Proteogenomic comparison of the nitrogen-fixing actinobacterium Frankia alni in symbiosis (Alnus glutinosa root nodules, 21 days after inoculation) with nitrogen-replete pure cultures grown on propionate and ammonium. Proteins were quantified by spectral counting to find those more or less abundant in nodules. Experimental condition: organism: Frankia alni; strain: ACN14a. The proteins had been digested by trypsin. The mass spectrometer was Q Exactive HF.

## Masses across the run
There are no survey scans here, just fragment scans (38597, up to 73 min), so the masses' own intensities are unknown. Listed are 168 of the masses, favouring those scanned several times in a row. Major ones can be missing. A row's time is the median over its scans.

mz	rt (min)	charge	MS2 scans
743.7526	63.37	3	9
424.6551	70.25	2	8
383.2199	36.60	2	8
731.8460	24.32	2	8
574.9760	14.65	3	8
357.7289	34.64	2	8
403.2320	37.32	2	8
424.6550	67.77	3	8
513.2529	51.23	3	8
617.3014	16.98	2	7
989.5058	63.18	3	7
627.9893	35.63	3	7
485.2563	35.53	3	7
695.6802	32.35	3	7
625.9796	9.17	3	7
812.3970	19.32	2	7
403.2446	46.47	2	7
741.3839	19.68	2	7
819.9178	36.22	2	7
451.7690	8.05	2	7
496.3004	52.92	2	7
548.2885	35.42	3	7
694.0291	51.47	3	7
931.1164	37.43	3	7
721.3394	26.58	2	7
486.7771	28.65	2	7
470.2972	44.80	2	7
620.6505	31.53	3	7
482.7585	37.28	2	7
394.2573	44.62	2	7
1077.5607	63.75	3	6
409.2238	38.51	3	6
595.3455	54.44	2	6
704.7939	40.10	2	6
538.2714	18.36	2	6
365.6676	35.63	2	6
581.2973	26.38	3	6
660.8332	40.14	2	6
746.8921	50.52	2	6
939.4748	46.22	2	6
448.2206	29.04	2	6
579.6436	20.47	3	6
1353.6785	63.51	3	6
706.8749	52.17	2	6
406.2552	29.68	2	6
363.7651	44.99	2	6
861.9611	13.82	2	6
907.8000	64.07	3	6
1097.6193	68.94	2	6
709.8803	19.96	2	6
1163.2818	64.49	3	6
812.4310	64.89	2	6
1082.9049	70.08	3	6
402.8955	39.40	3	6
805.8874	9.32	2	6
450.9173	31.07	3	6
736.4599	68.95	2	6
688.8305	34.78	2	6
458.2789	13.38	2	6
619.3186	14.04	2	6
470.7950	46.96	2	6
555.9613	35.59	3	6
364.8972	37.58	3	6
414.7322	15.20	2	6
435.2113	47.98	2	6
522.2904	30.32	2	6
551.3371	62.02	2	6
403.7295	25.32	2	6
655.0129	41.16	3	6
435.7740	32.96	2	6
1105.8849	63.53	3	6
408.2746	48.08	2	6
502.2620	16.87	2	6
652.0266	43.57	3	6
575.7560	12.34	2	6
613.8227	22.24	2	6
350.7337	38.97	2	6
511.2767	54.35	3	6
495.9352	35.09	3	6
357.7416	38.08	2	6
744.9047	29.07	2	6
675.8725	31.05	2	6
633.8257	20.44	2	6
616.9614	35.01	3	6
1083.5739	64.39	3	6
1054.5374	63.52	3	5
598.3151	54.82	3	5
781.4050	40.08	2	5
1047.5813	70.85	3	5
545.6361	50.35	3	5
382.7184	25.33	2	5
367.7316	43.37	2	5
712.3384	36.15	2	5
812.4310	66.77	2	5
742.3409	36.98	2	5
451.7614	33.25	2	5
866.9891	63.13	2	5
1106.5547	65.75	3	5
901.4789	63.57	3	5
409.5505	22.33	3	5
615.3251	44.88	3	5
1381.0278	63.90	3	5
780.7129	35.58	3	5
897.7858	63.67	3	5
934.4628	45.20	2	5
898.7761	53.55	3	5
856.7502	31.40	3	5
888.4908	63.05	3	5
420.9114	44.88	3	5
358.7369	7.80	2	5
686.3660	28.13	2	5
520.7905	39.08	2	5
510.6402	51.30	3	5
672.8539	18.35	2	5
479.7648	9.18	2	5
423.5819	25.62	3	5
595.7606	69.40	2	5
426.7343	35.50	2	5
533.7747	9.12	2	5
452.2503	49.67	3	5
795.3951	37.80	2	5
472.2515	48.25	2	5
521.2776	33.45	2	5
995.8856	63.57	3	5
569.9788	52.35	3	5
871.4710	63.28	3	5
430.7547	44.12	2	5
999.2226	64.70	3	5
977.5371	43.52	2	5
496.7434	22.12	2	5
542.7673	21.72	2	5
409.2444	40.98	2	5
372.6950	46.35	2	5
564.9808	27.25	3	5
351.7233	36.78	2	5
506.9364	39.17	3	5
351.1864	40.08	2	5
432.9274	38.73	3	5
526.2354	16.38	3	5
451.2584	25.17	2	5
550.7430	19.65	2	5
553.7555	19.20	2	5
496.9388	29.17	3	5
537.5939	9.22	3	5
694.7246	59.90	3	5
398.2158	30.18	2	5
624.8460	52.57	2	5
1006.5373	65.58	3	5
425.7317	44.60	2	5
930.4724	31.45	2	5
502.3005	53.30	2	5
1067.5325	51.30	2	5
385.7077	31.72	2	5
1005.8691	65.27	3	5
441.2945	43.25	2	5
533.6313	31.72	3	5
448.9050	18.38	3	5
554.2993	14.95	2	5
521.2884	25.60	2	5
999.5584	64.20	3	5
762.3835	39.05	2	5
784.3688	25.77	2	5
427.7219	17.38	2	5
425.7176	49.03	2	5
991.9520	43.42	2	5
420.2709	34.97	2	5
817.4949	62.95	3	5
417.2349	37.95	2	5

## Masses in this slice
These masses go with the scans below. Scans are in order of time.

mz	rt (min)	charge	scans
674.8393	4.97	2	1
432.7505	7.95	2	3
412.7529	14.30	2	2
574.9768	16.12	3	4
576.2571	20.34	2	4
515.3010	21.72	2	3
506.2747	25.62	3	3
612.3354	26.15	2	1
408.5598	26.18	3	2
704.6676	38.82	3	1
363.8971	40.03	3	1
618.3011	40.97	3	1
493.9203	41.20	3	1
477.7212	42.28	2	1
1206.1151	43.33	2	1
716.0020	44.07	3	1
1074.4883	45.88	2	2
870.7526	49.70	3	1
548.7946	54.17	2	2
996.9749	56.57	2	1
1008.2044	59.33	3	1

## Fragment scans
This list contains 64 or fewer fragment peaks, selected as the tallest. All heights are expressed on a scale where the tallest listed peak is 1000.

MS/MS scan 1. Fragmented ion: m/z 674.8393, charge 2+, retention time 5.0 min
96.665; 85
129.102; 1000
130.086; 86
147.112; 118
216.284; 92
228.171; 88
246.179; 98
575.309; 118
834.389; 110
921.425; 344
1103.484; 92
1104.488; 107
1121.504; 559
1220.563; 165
Fragment annotation: 147.112 [y1], 246.179 [y2], 575.309 [y6], 834.389 [y9], 921.425 [y10], 1121.504 [y12], 1220.563 [y13], 228.171 [b2], 1103.484 [b12], 129.102 [y1-H2O], 130.086 [y1-NH3], 1104.488 [y12-NH3]
First choice: KVAESSGDSGANVK
ID confidence: 98%

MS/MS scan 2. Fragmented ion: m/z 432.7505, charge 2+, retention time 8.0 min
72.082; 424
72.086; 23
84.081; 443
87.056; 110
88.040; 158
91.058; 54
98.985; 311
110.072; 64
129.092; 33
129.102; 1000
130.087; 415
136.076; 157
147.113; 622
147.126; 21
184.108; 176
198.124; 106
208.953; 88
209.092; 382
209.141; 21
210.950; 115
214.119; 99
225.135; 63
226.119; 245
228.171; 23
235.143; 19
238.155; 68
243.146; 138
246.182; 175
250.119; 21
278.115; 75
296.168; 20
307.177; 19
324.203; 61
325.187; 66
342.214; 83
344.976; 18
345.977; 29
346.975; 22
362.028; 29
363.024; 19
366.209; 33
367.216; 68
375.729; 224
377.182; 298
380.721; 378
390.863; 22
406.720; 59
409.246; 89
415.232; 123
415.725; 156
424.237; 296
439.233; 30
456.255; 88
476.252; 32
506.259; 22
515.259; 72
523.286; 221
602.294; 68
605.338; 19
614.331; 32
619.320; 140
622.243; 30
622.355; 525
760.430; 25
Fragment annotation: 147.113 [y1], 246.182 [y2], 409.246 [y3], 523.286 [y4], 622.355 [y5], 375.729 [y6(2+)], 243.146 [b2], 342.214 [b3], 456.255 [b4], 619.320 [b5], 129.102 [y1-H2O], 130.087 [y1-NH3], 228.171 [y2-H2O], 506.259 [y4-NH3], 367.216 [y6-NH3(2+)], 225.135 [b2-H2O], 226.119 [b2-NH3], 324.203 [b3-H2O], 325.187 [b3-NH3], 439.233 [b4-NH3], 602.294 [b5-NH3], 87.056 [a1], 424.237 [prec-NH3(2+)], 214.119 [internal VN], 250.119 [internal NY-CO], 278.115 [internal NY], 377.182 [internal VNY], 476.252 [internal VNYV], 72.082 [immonium V], 84.081 [immonium K-NH3], 136.076 [immonium Y]
First choice: NKVNYVK
ID confidence: 99%

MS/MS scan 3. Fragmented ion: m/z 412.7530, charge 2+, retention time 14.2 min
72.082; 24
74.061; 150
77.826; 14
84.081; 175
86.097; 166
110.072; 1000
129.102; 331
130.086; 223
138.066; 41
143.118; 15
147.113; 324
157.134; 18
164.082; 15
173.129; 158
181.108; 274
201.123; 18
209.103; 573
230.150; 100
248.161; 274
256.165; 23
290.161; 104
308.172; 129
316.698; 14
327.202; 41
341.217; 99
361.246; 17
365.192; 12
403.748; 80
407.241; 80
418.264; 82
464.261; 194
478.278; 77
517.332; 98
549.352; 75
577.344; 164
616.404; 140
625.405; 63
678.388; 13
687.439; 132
Fragment annotation: 147.113 [y1], 248.161 [y2], 361.246 [y3], 418.264 [y4], 517.332 [y5], 616.404 [y6], 687.439 [y7], 209.103 [b2], 308.172 [b3], 407.241 [b4], 464.261 [b5], 577.344 [b6], 678.388 [b7], 129.102 [y1-H2O], 130.086 [y1-NH3], 230.150 [y2-H2O], 201.123 [y4-NH3(2+)], 290.161 [b3-H2O], 181.108 [a2], 549.352 [a6], 403.748 [prec-H2O(2+)], 256.165 [internal VVG], 327.202 [internal AVVG], 72.082 [immonium V], 74.061 [immonium T], 84.081 [immonium K-NH3], 86.097 [immonium L/I], 110.072 [immonium H]
First choice: HAVVGLTK
ID confidence: 99%

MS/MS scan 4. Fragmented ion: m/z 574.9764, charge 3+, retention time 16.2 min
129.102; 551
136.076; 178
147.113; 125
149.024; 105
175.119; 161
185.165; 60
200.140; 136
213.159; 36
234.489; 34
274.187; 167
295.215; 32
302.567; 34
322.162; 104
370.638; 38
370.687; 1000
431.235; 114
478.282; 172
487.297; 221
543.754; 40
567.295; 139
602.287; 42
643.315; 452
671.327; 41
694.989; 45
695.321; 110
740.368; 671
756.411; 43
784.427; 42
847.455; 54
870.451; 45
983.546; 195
Fragment annotation: none
First choice: not identified

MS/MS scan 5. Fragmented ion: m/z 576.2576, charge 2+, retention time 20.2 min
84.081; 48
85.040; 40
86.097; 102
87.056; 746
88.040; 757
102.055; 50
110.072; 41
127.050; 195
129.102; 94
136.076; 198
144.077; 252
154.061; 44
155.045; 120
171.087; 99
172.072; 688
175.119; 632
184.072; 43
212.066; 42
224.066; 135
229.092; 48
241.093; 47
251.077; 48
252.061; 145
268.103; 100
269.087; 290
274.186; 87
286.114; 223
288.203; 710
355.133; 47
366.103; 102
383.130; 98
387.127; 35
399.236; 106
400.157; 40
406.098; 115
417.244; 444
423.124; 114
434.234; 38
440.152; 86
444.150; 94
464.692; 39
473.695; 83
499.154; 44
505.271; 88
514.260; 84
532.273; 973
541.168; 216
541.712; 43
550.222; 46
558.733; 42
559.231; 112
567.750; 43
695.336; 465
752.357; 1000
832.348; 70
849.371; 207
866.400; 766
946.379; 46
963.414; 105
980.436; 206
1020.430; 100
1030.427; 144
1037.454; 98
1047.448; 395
Fragment annotation: 175.119 [y1], 288.203 [y2], 417.244 [y3], 532.273 [y4], 695.336 [y5], 752.357 [y6], 866.400 [y7], 980.436 [y8], 172.072 [b2], 286.114 [b3], 400.157 [b4], 399.236 [y3-H2O], 514.260 [y4-H2O], 849.371 [y7-NH3], 963.414 [y8-NH3], 1020.430 [y9-NH3], 154.061 [b2-H2O], 155.045 [b2-NH3], 268.103 [b3-H2O], 269.087 [b3-NH3], 383.130 [b4-NH3], 440.152 [b5-NH3], 87.056 [a1], 144.077 [a2], 567.750 [prec-NH3(2+)], 229.092 [internal NN], 86.097 [immonium L/I], 88.040 [immonium D], 102.055 [immonium E], 136.076 [immonium Y]
First choice: NGNNGYDEIR
ID confidence: 99%

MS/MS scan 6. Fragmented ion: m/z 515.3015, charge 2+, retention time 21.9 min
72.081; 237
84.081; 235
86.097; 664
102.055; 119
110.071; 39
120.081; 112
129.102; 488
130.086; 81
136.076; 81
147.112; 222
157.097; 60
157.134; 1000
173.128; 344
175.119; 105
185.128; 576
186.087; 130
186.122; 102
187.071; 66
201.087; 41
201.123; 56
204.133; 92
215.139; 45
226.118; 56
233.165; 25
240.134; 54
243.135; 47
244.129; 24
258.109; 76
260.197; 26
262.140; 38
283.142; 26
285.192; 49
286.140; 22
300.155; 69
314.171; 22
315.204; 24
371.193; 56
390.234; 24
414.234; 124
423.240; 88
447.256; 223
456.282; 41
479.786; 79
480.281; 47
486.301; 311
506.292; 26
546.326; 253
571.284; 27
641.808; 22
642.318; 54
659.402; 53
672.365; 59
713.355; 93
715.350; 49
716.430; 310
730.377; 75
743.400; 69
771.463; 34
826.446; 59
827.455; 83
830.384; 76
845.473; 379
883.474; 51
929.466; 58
Fragment annotation: 147.112 [y1], 262.140 [y2], 390.234 [y3], 447.256 [y4], 546.326 [y5], 659.402 [y6], 716.430 [y7], 845.473 [y8], 423.240 [y8(2+)], 479.786 [y9(2+)], 185.128 [b2], 314.171 [b3], 371.193 [b4], 129.102 [y1-H2O], 130.086 [y1-NH3], 244.129 [y2-H2O], 827.455 [y8-H2O], 414.234 [y8-H2O(2+)], 157.134 [a2], 506.292 [prec-H2O(2+)], 157.097 [internal VG], 186.122 [internal GK], 187.071 [internal EG], 215.139 [internal LE-CO], 243.135 [internal LE], 285.192 [internal VGK], 300.155 [internal LEG], 72.081 [immonium V], 84.081 [immonium K-NH3], 86.097 [immonium L/I], 102.055 [immonium E]
First choice: ALEGIVGKDK
ID confidence: 99%

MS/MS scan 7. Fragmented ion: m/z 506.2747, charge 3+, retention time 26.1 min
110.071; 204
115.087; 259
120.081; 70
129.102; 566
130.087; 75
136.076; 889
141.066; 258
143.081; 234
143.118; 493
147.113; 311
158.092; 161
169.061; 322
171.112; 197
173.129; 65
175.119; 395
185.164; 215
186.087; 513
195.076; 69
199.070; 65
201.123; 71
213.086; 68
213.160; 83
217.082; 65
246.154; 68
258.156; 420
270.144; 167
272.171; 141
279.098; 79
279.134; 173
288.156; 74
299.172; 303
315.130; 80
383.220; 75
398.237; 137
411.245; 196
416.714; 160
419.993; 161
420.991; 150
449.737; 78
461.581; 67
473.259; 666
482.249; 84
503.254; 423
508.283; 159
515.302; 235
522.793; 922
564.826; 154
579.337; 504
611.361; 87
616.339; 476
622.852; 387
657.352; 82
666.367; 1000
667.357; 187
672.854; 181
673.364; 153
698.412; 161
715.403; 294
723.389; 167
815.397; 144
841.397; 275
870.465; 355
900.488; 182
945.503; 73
Fragment annotation: 175.119 [y1], 272.171 [y2], 515.302 [y4], 258.156 [y4(2+)], 416.714 [y7(2+)], 945.503 [y8], 473.259 [y8(2+)], 522.793 [y9(2+)], 579.337 [y10(2+)], 622.852 [y11(2+)], 666.367 [y12(2+)], 723.389 [y13(2+)], 186.087 [b2], 411.245 [y3-NH3], 815.397 [y7-NH3], 169.061 [b2-NH3], 158.092 [a2], 173.129 [internal SL-CO], 185.164 [internal LV-CO], 199.070 [internal TD-H2O], 201.123 [internal SL], 213.160 [internal LV], 217.082 [internal TD], 270.144 [internal SSL-H2O], 288.156 [internal SSL]
First choice: ANSSLVLTTDSRPR
ID confidence: 99%

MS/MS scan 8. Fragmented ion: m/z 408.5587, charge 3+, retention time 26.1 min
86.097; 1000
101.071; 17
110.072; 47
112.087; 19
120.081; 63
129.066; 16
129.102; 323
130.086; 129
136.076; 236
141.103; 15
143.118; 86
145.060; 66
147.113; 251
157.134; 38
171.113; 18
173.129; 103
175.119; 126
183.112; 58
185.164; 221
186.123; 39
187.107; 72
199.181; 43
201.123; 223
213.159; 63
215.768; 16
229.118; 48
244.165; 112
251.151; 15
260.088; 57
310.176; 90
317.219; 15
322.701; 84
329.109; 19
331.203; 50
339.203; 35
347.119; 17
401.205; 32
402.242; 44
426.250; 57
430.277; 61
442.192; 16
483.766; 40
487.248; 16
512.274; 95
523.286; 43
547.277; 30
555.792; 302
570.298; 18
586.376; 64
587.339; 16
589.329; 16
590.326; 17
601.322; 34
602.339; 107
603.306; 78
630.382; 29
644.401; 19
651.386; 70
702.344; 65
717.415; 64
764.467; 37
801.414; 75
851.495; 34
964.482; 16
Fragment annotation: 147.113 [y1], 310.176 [y2], 523.286 [y4], 651.386 [y5], 764.467 [y6], 851.495 [y7], 426.250 [y7(2+)], 483.766 [y8(2+)], 512.274 [y9(2+)], 555.792 [y10(2+)], 201.123 [b2], 129.102 [y1-H2O], 130.086 [y1-NH3], 547.277 [y10-NH3(2+)], 183.112 [b2-H2O], 442.192 [b5-H2O], 173.129 [a2], 145.060 [internal SG], 260.088 [internal SGD], 347.119 [internal SGDS], 86.097 [immonium L/I], 136.076 [immonium Y]
First choice: ISGDSLKNVYK
ID confidence: 99%
Further peaks fit a co-eluting peptide: VSDVVLGK, charge 2, m/z 408.74; its peaks: 187.107 [b2], 317.219 [y3], 401.205 [b4], 630.382 [y6], 717.415 [y7]

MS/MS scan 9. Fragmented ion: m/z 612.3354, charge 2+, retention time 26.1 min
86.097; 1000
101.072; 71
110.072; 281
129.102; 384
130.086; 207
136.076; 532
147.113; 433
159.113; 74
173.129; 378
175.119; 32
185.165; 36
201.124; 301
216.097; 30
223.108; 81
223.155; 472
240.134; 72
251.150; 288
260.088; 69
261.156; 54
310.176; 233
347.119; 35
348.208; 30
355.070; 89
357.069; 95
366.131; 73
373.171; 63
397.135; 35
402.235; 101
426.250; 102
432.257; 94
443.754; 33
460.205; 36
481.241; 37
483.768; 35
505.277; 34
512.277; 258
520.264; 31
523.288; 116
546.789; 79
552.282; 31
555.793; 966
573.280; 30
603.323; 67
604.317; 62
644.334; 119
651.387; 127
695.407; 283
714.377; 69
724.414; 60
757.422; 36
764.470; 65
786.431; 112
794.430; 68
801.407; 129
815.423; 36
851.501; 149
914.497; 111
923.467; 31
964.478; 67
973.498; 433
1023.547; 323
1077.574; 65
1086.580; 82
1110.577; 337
Same neutral mass as scan 8, in a different charge state and at about the same time. The peaks in common include scan 8's y4, y5, y6, y7, y7(2+), y8(2+), y9(2+) and y10(2+).
Fragment annotation: 147.113 [y1], 310.176 [y2], 523.288 [y4], 651.387 [y5], 764.470 [y6], 851.501 [y7], 426.250 [y7(2+)], 483.768 [y8(2+)], 1023.547 [y9], 512.277 [y9(2+)], 1110.577 [y10], 555.793 [y10(2+)], 201.124 [b2], 373.171 [b4], 460.205 [b5], 573.280 [b6], 815.423 [b8], 914.497 [b9], 129.102 [y1-H2O], 130.086 [y1-NH3], 505.277 [y4-H2O], 546.789 [y10-H2O(2+)], 240.134 [b3-H2O], 173.129 [a2], 603.323 [prec-H2O(2+)], 260.088 [internal SGD], 347.119 [internal SGDS], 86.097 [immonium L/I], 136.076 [immonium Y]
First choice: ISGDSLKNVYK
ID confidence: 99%

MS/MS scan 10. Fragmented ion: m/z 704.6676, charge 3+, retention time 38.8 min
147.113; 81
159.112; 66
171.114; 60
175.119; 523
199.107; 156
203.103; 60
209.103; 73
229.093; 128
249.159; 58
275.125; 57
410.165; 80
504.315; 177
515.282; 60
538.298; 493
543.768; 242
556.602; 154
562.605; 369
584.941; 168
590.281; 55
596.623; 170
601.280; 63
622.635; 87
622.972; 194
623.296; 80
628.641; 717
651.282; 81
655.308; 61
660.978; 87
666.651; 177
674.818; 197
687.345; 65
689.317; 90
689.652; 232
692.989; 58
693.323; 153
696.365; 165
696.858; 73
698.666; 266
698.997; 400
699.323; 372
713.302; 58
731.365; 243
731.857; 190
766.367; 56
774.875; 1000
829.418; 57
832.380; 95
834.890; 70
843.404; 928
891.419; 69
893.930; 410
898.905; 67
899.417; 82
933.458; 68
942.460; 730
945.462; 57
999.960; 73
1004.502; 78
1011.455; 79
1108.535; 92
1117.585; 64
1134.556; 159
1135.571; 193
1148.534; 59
Fragment annotation: 175.119 [y1], 538.298 [y4], 543.768 [y8(2+)], 601.280 [y9(2+)], 674.818 [y10(2+)], 731.365 [y11(2+)], 774.875 [y12(2+)], 843.404 [y13(2+)], 893.930 [y14(2+)], 942.460 [y15(2+)], 628.641 [y15(3+)], 666.651 [y16(3+)], 229.093 [b3], 651.282 [b7], 766.367 [y12-NH3(2+)], 834.890 [y13-NH3(2+)], 933.458 [y15-H2O(2+)], 410.165 [b5-NH3], 698.666 [prec-H2O(3+)], 698.997 [prec-NH3(3+)], 171.114 [internal PT-CO], 199.107 [internal PT]
First choice: GGNPTHSIFDRYNDSYLR
ID confidence: 70%
Not ruled out: GGNPTHSLFDRYNDSYLR 25%
Leucine and isoleucine cannot be told apart here.

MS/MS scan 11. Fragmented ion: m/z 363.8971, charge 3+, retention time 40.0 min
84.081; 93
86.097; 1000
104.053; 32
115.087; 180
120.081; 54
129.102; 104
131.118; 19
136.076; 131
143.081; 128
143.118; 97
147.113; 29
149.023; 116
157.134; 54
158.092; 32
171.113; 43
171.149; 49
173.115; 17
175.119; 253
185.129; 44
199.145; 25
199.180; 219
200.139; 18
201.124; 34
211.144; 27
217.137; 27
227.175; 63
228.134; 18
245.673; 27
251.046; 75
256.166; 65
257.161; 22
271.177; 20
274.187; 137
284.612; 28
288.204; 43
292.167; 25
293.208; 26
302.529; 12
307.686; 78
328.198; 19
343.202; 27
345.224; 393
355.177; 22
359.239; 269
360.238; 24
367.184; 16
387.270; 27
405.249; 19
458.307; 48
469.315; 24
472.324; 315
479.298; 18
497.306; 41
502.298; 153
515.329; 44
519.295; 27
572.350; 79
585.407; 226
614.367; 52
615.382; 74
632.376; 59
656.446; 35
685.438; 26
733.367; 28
Fragment annotation: 175.119 [y1], 274.187 [y2], 345.224 [y3], 173.115 [y3(2+)], 458.307 [y4], 515.329 [y5], 572.350 [y6], 685.438 [y7], 292.167 [b2], 405.249 [b3], 632.376 [b6], 158.092 [y1-NH3], 257.161 [y2-NH3], 328.198 [y3-NH3], 614.367 [b6-H2O], 307.686 [b6-H2O(2+)], 143.118 [internal LG-CO], 157.134 [internal LA-CO], 171.113 [internal LG], 185.129 [internal LA], 199.180 [internal LL-CO], 227.175 [internal LL], 228.134 [internal LGG], 84.081 [immonium K-NH3], 86.097 [immonium L/I], 136.076 [immonium Y]
First choice: YKLLGGLAVR
ID confidence: 99%

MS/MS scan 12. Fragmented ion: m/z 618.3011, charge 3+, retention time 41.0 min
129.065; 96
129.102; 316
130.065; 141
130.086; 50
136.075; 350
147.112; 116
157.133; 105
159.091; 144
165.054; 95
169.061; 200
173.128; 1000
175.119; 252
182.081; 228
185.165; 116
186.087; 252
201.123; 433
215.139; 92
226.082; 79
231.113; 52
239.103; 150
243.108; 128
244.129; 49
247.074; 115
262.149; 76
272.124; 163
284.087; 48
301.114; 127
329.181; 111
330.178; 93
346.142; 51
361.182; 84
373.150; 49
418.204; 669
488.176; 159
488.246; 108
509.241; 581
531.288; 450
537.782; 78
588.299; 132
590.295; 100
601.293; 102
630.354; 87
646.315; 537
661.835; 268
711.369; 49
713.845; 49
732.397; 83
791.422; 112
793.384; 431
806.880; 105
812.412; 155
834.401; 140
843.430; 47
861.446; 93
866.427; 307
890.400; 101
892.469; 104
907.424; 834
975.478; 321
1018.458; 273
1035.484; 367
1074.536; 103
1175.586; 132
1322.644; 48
Fragment annotation: 147.112 [y1], 812.412 [y6], 975.478 [y7], 488.246 [y7(2+)], 1074.536 [y8], 537.782 [y8(2+)], 1175.586 [y9], 588.299 [y9(2+)], 1322.644 [y10], 661.835 [y10(2+)], 711.369 [y11(2+)], 834.401 [y13(2+)], 186.087 [b2], 301.114 [b3], 129.102 [y1-H2O], 130.086 [y1-NH3], 169.061 [b2-NH3], 284.087 [b3-NH3], 346.142 [internal DMV], 136.075 [immonium Y], 159.091 [immonium W]
First choice: GQDMVFTVYGEHWRK
ID confidence: 99%

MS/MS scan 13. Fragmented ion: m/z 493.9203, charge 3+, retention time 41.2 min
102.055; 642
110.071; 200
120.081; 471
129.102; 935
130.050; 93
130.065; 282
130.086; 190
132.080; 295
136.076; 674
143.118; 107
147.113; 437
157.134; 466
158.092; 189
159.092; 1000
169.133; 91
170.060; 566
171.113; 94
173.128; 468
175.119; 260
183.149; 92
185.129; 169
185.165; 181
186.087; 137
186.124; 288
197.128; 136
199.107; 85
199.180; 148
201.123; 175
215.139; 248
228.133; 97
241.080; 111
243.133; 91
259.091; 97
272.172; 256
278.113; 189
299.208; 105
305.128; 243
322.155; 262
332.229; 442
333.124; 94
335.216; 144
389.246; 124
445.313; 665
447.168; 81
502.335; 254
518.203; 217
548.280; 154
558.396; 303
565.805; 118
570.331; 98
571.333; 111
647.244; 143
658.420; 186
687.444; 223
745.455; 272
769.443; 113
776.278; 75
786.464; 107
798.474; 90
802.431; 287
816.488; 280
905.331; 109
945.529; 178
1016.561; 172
Fragment annotation: 147.113 [y1], 332.229 [y3], 445.313 [y4], 558.396 [y5], 687.444 [y6], 816.488 [y7], 945.529 [y8], 1016.561 [y9], 565.805 [y10(2+)], 129.102 [y1-H2O], 130.086 [y1-NH3], 335.216 [y6-H2O(2+)], 798.474 [y7-H2O], 447.168 [b3-NH3], 518.203 [b4-NH3], 647.244 [b5-NH3], 776.278 [b6-NH3], 905.331 [b7-NH3], 322.155 [a2], 299.208 [internal LGK], 102.055 [immonium E], 136.076 [immonium Y], 159.092 [immonium W]
First choice: WYNAEEEILGKK
ID confidence: 99%

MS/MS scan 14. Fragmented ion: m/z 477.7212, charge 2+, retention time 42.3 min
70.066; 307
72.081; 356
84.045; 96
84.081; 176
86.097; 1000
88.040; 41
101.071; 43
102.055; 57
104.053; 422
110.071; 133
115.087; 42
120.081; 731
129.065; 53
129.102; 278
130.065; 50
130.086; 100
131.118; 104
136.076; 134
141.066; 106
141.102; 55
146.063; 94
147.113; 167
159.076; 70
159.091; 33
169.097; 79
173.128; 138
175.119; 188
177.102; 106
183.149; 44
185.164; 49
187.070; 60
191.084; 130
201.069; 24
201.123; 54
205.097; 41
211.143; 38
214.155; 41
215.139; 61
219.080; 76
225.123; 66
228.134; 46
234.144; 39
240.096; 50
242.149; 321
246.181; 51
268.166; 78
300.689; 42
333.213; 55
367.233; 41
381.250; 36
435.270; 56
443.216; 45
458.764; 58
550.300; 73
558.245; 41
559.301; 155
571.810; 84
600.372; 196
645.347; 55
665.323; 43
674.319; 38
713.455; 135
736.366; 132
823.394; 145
Fragment annotation: 175.119 [y1], 435.270 [y3], 550.300 [y4], 665.323 [y5], 736.366 [y6], 823.394 [y7], 219.080 [b2], 201.069 [b2-H2O], 191.084 [a2], 86.097 [immonium L/I], 88.040 [immonium D], 104.053 [immonium M], 120.081 [immonium F]
First choice: MSADDFIR
ID confidence: 45%
Not ruled out: MSADDFLR 45%
Leucine and isoleucine cannot be told apart here.

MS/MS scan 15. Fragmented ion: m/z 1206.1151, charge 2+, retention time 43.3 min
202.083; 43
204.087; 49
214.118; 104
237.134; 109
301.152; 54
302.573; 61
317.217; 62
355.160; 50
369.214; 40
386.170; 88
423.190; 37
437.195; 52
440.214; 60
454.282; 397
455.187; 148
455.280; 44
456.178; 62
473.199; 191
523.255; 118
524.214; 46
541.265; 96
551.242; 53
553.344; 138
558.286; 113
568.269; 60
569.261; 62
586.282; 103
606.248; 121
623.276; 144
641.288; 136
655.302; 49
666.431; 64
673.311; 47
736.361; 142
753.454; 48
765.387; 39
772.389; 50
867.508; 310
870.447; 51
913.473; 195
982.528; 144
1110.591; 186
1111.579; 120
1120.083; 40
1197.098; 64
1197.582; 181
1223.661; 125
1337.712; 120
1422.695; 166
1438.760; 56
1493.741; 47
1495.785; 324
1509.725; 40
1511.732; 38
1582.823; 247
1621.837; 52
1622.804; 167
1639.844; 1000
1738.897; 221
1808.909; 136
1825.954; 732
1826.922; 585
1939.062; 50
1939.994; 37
Fragment annotation: 317.217 [y3], 454.282 [y4], 553.344 [y5], 666.431 [y6], 753.454 [y7], 867.508 [y8], 982.528 [y9], 1110.591 [y10], 1223.661 [y11], 1337.712 [y12], 1438.760 [y13], 1495.785 [y14], 1582.823 [y15], 1639.844 [y16], 1738.897 [y17], 1825.954 [y18], 913.473 [y18(2+)], 1939.062 [y19], 1120.083 [y22(2+)], 386.170 [b4], 473.199 [b5], 586.282 [b6], 673.311 [b7], 772.389 [b8], 1621.837 [y16-H2O], 1622.804 [y16-NH3], 1808.909 [y18-NH3], 1111.579 [y22-NH3(2+)], 455.187 [b5-H2O], 456.178 [b5-NH3], 568.269 [b6-H2O], 569.261 [b6-NH3], 655.302 [b7-H2O], 558.286 [a6], 1197.098 [prec-H2O(2+)], 1197.582 [prec-NH3(2+)], 202.083 [internal NS], 214.118 [internal VN], 237.134 [internal VH], 301.152 [internal VNS]
First choice: GDVNSISVGSGTNIQDNSLVHVAK
ID confidence: 90%

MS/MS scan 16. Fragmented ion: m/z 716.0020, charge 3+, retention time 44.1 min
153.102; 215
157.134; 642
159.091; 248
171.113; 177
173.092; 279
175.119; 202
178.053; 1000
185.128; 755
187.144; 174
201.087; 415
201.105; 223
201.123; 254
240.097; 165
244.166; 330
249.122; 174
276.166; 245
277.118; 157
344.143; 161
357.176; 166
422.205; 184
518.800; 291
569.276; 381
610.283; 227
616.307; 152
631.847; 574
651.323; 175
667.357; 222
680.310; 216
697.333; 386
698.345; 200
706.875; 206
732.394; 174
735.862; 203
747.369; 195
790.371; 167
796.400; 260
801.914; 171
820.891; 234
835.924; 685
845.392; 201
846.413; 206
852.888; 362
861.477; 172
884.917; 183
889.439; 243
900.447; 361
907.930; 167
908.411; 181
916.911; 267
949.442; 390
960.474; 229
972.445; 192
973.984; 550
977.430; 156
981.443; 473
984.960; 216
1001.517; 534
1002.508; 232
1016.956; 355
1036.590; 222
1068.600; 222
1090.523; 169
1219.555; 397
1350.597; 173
Fragment annotation: 796.400 [y6], 852.888 [y13(2+)], 916.911 [y14(2+)], 981.443 [y15(2+)], 1016.956 [y16(2+)], 185.128 [b2], 1090.523 [b9], 1219.555 [b10], 610.283 [b10(2+)], 1350.597 [b11], 908.411 [y14-NH3(2+)], 972.445 [y15-H2O(2+)], 157.134 [a2]
First choice: LAEQAERYEEMIEFMEK
ID confidence: 35%
Not ruled out: LAEQAERYEEMVE[Methyl]FMEK 20%; LAEQAERYEEMVEFME[Methyl]K 20%; something unlisted 25%

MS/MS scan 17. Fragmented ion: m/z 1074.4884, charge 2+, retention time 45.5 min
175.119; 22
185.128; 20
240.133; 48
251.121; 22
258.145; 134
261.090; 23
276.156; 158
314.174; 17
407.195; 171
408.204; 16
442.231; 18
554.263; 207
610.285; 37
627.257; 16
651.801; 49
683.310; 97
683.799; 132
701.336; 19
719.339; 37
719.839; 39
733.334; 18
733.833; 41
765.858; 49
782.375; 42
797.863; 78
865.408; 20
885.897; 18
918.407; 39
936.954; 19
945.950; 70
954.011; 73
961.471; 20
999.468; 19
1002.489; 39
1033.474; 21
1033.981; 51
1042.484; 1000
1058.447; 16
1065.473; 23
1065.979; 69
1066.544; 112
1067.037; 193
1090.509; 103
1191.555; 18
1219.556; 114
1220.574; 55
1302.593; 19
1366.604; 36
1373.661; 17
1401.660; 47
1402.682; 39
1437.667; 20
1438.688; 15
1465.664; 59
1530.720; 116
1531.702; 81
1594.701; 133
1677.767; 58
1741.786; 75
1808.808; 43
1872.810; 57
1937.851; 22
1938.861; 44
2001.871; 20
Fragment annotation: 276.156 [y2], 407.195 [y3], 554.263 [y4], 683.310 [y5], 782.375 [y6], 1058.447 [y8], 185.128 [b2], 314.174 [b3], 442.231 [b4], 961.471 [b8], 1090.509 [b9], 1219.556 [b10], 610.285 [b10(2+)], 1366.604 [b11], 683.799 [b11(2+)], 1465.664 [b12], 733.334 [b12(2+)], 1594.701 [b13], 797.863 [b13(2+)], 1741.786 [b14], 1872.810 [b15], 2001.871 [b16], 258.145 [y2-H2O], 865.408 [y7-CH4SO], 1302.593 [b11-CH4SO], 1401.660 [b12-CH4SO], 1677.767 [b14-CH4SO], 1808.808 [b15-CH4SO], 1937.851 [b16-CH4SO], 1437.667 [a12], 1042.484 [prec-CH4SO(2+)], 1065.473 [prec-H2O(2+)], 1065.979 [prec-NH3(2+)], 261.090 [internal ME], 1938.861 [b16-CH4SO iso1]
First choice: LAEQAERYEEM[Oxidation]VEFMEK
ID confidence: 99%

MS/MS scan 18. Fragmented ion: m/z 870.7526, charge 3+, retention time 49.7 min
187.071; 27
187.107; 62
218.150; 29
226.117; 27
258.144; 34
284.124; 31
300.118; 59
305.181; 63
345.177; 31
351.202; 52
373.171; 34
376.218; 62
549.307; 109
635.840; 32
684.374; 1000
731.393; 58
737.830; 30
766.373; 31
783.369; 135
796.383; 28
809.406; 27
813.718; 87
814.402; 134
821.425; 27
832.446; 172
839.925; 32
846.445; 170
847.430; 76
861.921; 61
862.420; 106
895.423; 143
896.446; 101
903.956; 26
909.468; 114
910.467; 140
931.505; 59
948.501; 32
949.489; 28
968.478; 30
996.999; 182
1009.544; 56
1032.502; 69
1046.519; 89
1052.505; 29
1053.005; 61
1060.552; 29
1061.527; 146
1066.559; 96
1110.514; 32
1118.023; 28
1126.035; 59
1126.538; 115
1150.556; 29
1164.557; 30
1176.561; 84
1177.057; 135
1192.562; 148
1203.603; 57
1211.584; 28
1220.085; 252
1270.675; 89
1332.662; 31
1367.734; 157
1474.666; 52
Fragment annotation: 218.150 [y2], 305.181 [y3], 376.218 [y4], 783.369 [y7], 896.446 [y8], 1009.544 [y9], 1066.559 [y10], 1203.603 [y11], 1332.662 [y12], 839.925 [y15(2+)], 903.956 [y16(2+)], 968.478 [y17(2+)], 996.999 [y18(2+)], 1061.527 [y19(2+)], 1126.035 [y20(2+)], 1176.561 [y21(2+)], 1220.085 [y22(2+)], 813.718 [y22(3+)], 258.144 [b3], 1053.005 [b19(2+)], 1052.505 [y19-H2O(2+)], 1211.584 [y22-NH3(2+)], 1126.538 [y20(2+) iso1], 1177.057 [y21(2+) iso1]
First choice: AVSTEEGEQFAKEHGLIFMEASAK with an M+1 precursor
ID confidence: 90%

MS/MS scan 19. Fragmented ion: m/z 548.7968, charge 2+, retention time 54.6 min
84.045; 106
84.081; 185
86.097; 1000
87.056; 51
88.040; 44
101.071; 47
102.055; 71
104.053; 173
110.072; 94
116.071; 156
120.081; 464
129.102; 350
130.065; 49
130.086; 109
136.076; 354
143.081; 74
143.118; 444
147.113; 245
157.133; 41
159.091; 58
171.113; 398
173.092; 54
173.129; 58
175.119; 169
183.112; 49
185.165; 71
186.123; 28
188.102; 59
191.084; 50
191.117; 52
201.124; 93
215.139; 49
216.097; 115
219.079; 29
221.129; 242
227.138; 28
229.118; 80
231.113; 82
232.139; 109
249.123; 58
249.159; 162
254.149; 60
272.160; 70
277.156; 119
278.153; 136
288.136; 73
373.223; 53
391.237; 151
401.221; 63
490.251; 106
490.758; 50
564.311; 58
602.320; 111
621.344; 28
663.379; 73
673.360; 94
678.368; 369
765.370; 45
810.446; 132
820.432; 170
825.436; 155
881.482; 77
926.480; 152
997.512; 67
Fragment annotation: 147.113 [y1], 278.153 [y2], 391.237 [y3], 621.344 [y5], 678.368 [y6], 825.436 [y7], 926.480 [y8], 997.512 [y9], 171.113 [b2], 272.160 [b3], 129.102 [y1-H2O], 130.086 [y1-NH3], 373.223 [y3-H2O], 254.149 [b3-H2O], 401.221 [b4-H2O], 143.118 [a2], 173.092 [internal AT], 221.129 [internal TF-CO], 231.113 [internal TF-H2O], 249.123 [internal TF], 288.136 [internal GMV], 84.081 [immonium K-NH3], 86.097 [immonium L/I], 104.053 [immonium M], 120.081 [immonium F]
First choice: VATFGMVLMK
ID confidence: 99%

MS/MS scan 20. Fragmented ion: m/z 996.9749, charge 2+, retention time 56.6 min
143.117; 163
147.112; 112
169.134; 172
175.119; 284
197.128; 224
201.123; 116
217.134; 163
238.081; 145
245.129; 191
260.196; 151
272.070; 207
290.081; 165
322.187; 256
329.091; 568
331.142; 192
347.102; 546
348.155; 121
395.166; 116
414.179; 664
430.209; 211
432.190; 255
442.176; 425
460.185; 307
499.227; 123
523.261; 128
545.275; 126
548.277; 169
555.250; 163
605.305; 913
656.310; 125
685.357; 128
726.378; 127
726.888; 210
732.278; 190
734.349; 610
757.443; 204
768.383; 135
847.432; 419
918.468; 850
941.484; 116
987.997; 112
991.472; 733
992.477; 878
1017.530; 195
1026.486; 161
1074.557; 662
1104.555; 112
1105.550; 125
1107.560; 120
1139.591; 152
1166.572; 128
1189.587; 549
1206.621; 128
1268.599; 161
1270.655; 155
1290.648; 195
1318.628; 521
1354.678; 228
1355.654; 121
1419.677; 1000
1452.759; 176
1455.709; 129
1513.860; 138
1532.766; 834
Fragment annotation: 175.119 [y1], 322.187 [y2], 548.277 [y4], 605.305 [y5], 734.349 [y6], 847.432 [y7], 918.468 [y8], 1318.628 [y12], 1419.677 [y13], 1532.766 [y14], 290.081 [b2], 347.102 [b3], 460.185 [b4], 272.070 [b2-H2O], 329.091 [b3-H2O], 442.176 [b4-H2O], 656.310 [b6-H2O], 432.190 [a4], 331.142 [internal C[Carbamidomethyl]GI]
First choice: EC[Carbamidomethyl]GILTDDGIAIEGPEFR with an M+1 precursor
ID confidence: 99%

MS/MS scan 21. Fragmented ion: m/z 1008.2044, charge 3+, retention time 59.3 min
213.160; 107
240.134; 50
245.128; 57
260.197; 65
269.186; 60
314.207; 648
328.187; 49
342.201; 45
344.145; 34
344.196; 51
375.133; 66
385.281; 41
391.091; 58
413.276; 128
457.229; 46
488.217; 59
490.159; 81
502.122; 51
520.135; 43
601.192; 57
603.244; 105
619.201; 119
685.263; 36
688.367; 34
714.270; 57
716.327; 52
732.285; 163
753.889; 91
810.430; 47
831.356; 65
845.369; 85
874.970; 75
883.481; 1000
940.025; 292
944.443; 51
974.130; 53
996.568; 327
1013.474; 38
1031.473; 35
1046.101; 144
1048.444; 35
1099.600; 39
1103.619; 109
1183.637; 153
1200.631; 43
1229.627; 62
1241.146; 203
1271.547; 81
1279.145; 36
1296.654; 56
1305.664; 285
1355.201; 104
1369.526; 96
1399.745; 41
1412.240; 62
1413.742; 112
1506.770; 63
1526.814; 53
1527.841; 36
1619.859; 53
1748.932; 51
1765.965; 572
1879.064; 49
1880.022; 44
Fragment annotation: 260.197 [y2], 688.367 [y6], 1200.631 [y10], 1413.742 [y13], 1526.814 [y14], 1765.965 [y17], 883.481 [y17(2+)], 1046.101 [y20(2+)], 1183.637 [y22(2+)], 1241.146 [y23(2+)], 1305.664 [y24(2+)], 1355.201 [y25(2+)], 314.207 [b3], 413.276 [b4], 1748.932 [y17-NH3], 874.970 [y17-NH3(2+)], 1296.654 [y24-H2O(2+)], 385.281 [a4], 213.160 [internal LV], 240.134 [internal PAA], 342.201 [internal LVE], 344.145 [internal VED], 391.091 [internal DC[Carbamidomethyl]D], 457.229 [internal LVED], 520.135 [internal EDC[Carbamidomethyl]D]
First choice: SILVEDC[Carbamidomethyl]DILVPAALGGVINRENANEIK
ID confidence: 90%

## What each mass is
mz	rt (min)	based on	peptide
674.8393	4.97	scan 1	KVAESSGDSGANVK
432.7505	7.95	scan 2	NKVNYVK
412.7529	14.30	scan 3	HAVVGLTK
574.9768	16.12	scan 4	no label
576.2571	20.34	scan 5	NGNNGYDEIR
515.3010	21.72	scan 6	ALEGIVGKDK
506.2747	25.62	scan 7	ANSSLVLTTDSRPR
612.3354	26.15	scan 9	ISGDSLKNVYK
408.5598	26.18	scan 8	ISGDSLKNVYK
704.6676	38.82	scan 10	GGNPTHSIFDRYNDSYLR (I or L uncertain)
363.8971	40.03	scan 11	YKLLGGLAVR
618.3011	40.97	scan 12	GQDMVFTVYGEHWRK
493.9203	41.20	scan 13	WYNAEEEILGKK
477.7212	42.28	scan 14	MSADDFIR (I or L uncertain)
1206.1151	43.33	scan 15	GDVNSISVGSGTNIQDNSLVHVAK
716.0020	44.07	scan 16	LAEQAERYEEMIEFMEK (only a guess)
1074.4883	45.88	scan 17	LAEQAERYEEM[Oxidation]VEFMEK
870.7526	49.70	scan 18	AVSTEEGEQFAKEHGLIFMEASAK with an M+1 precursor
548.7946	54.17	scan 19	VATFGMVLMK
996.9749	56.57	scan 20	EC[Carbamidomethyl]GILTDDGIAIEGPEFR with an M+1 precursor
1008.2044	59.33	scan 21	SILVEDC[Carbamidomethyl]DILVPAALGGVINRENANEIK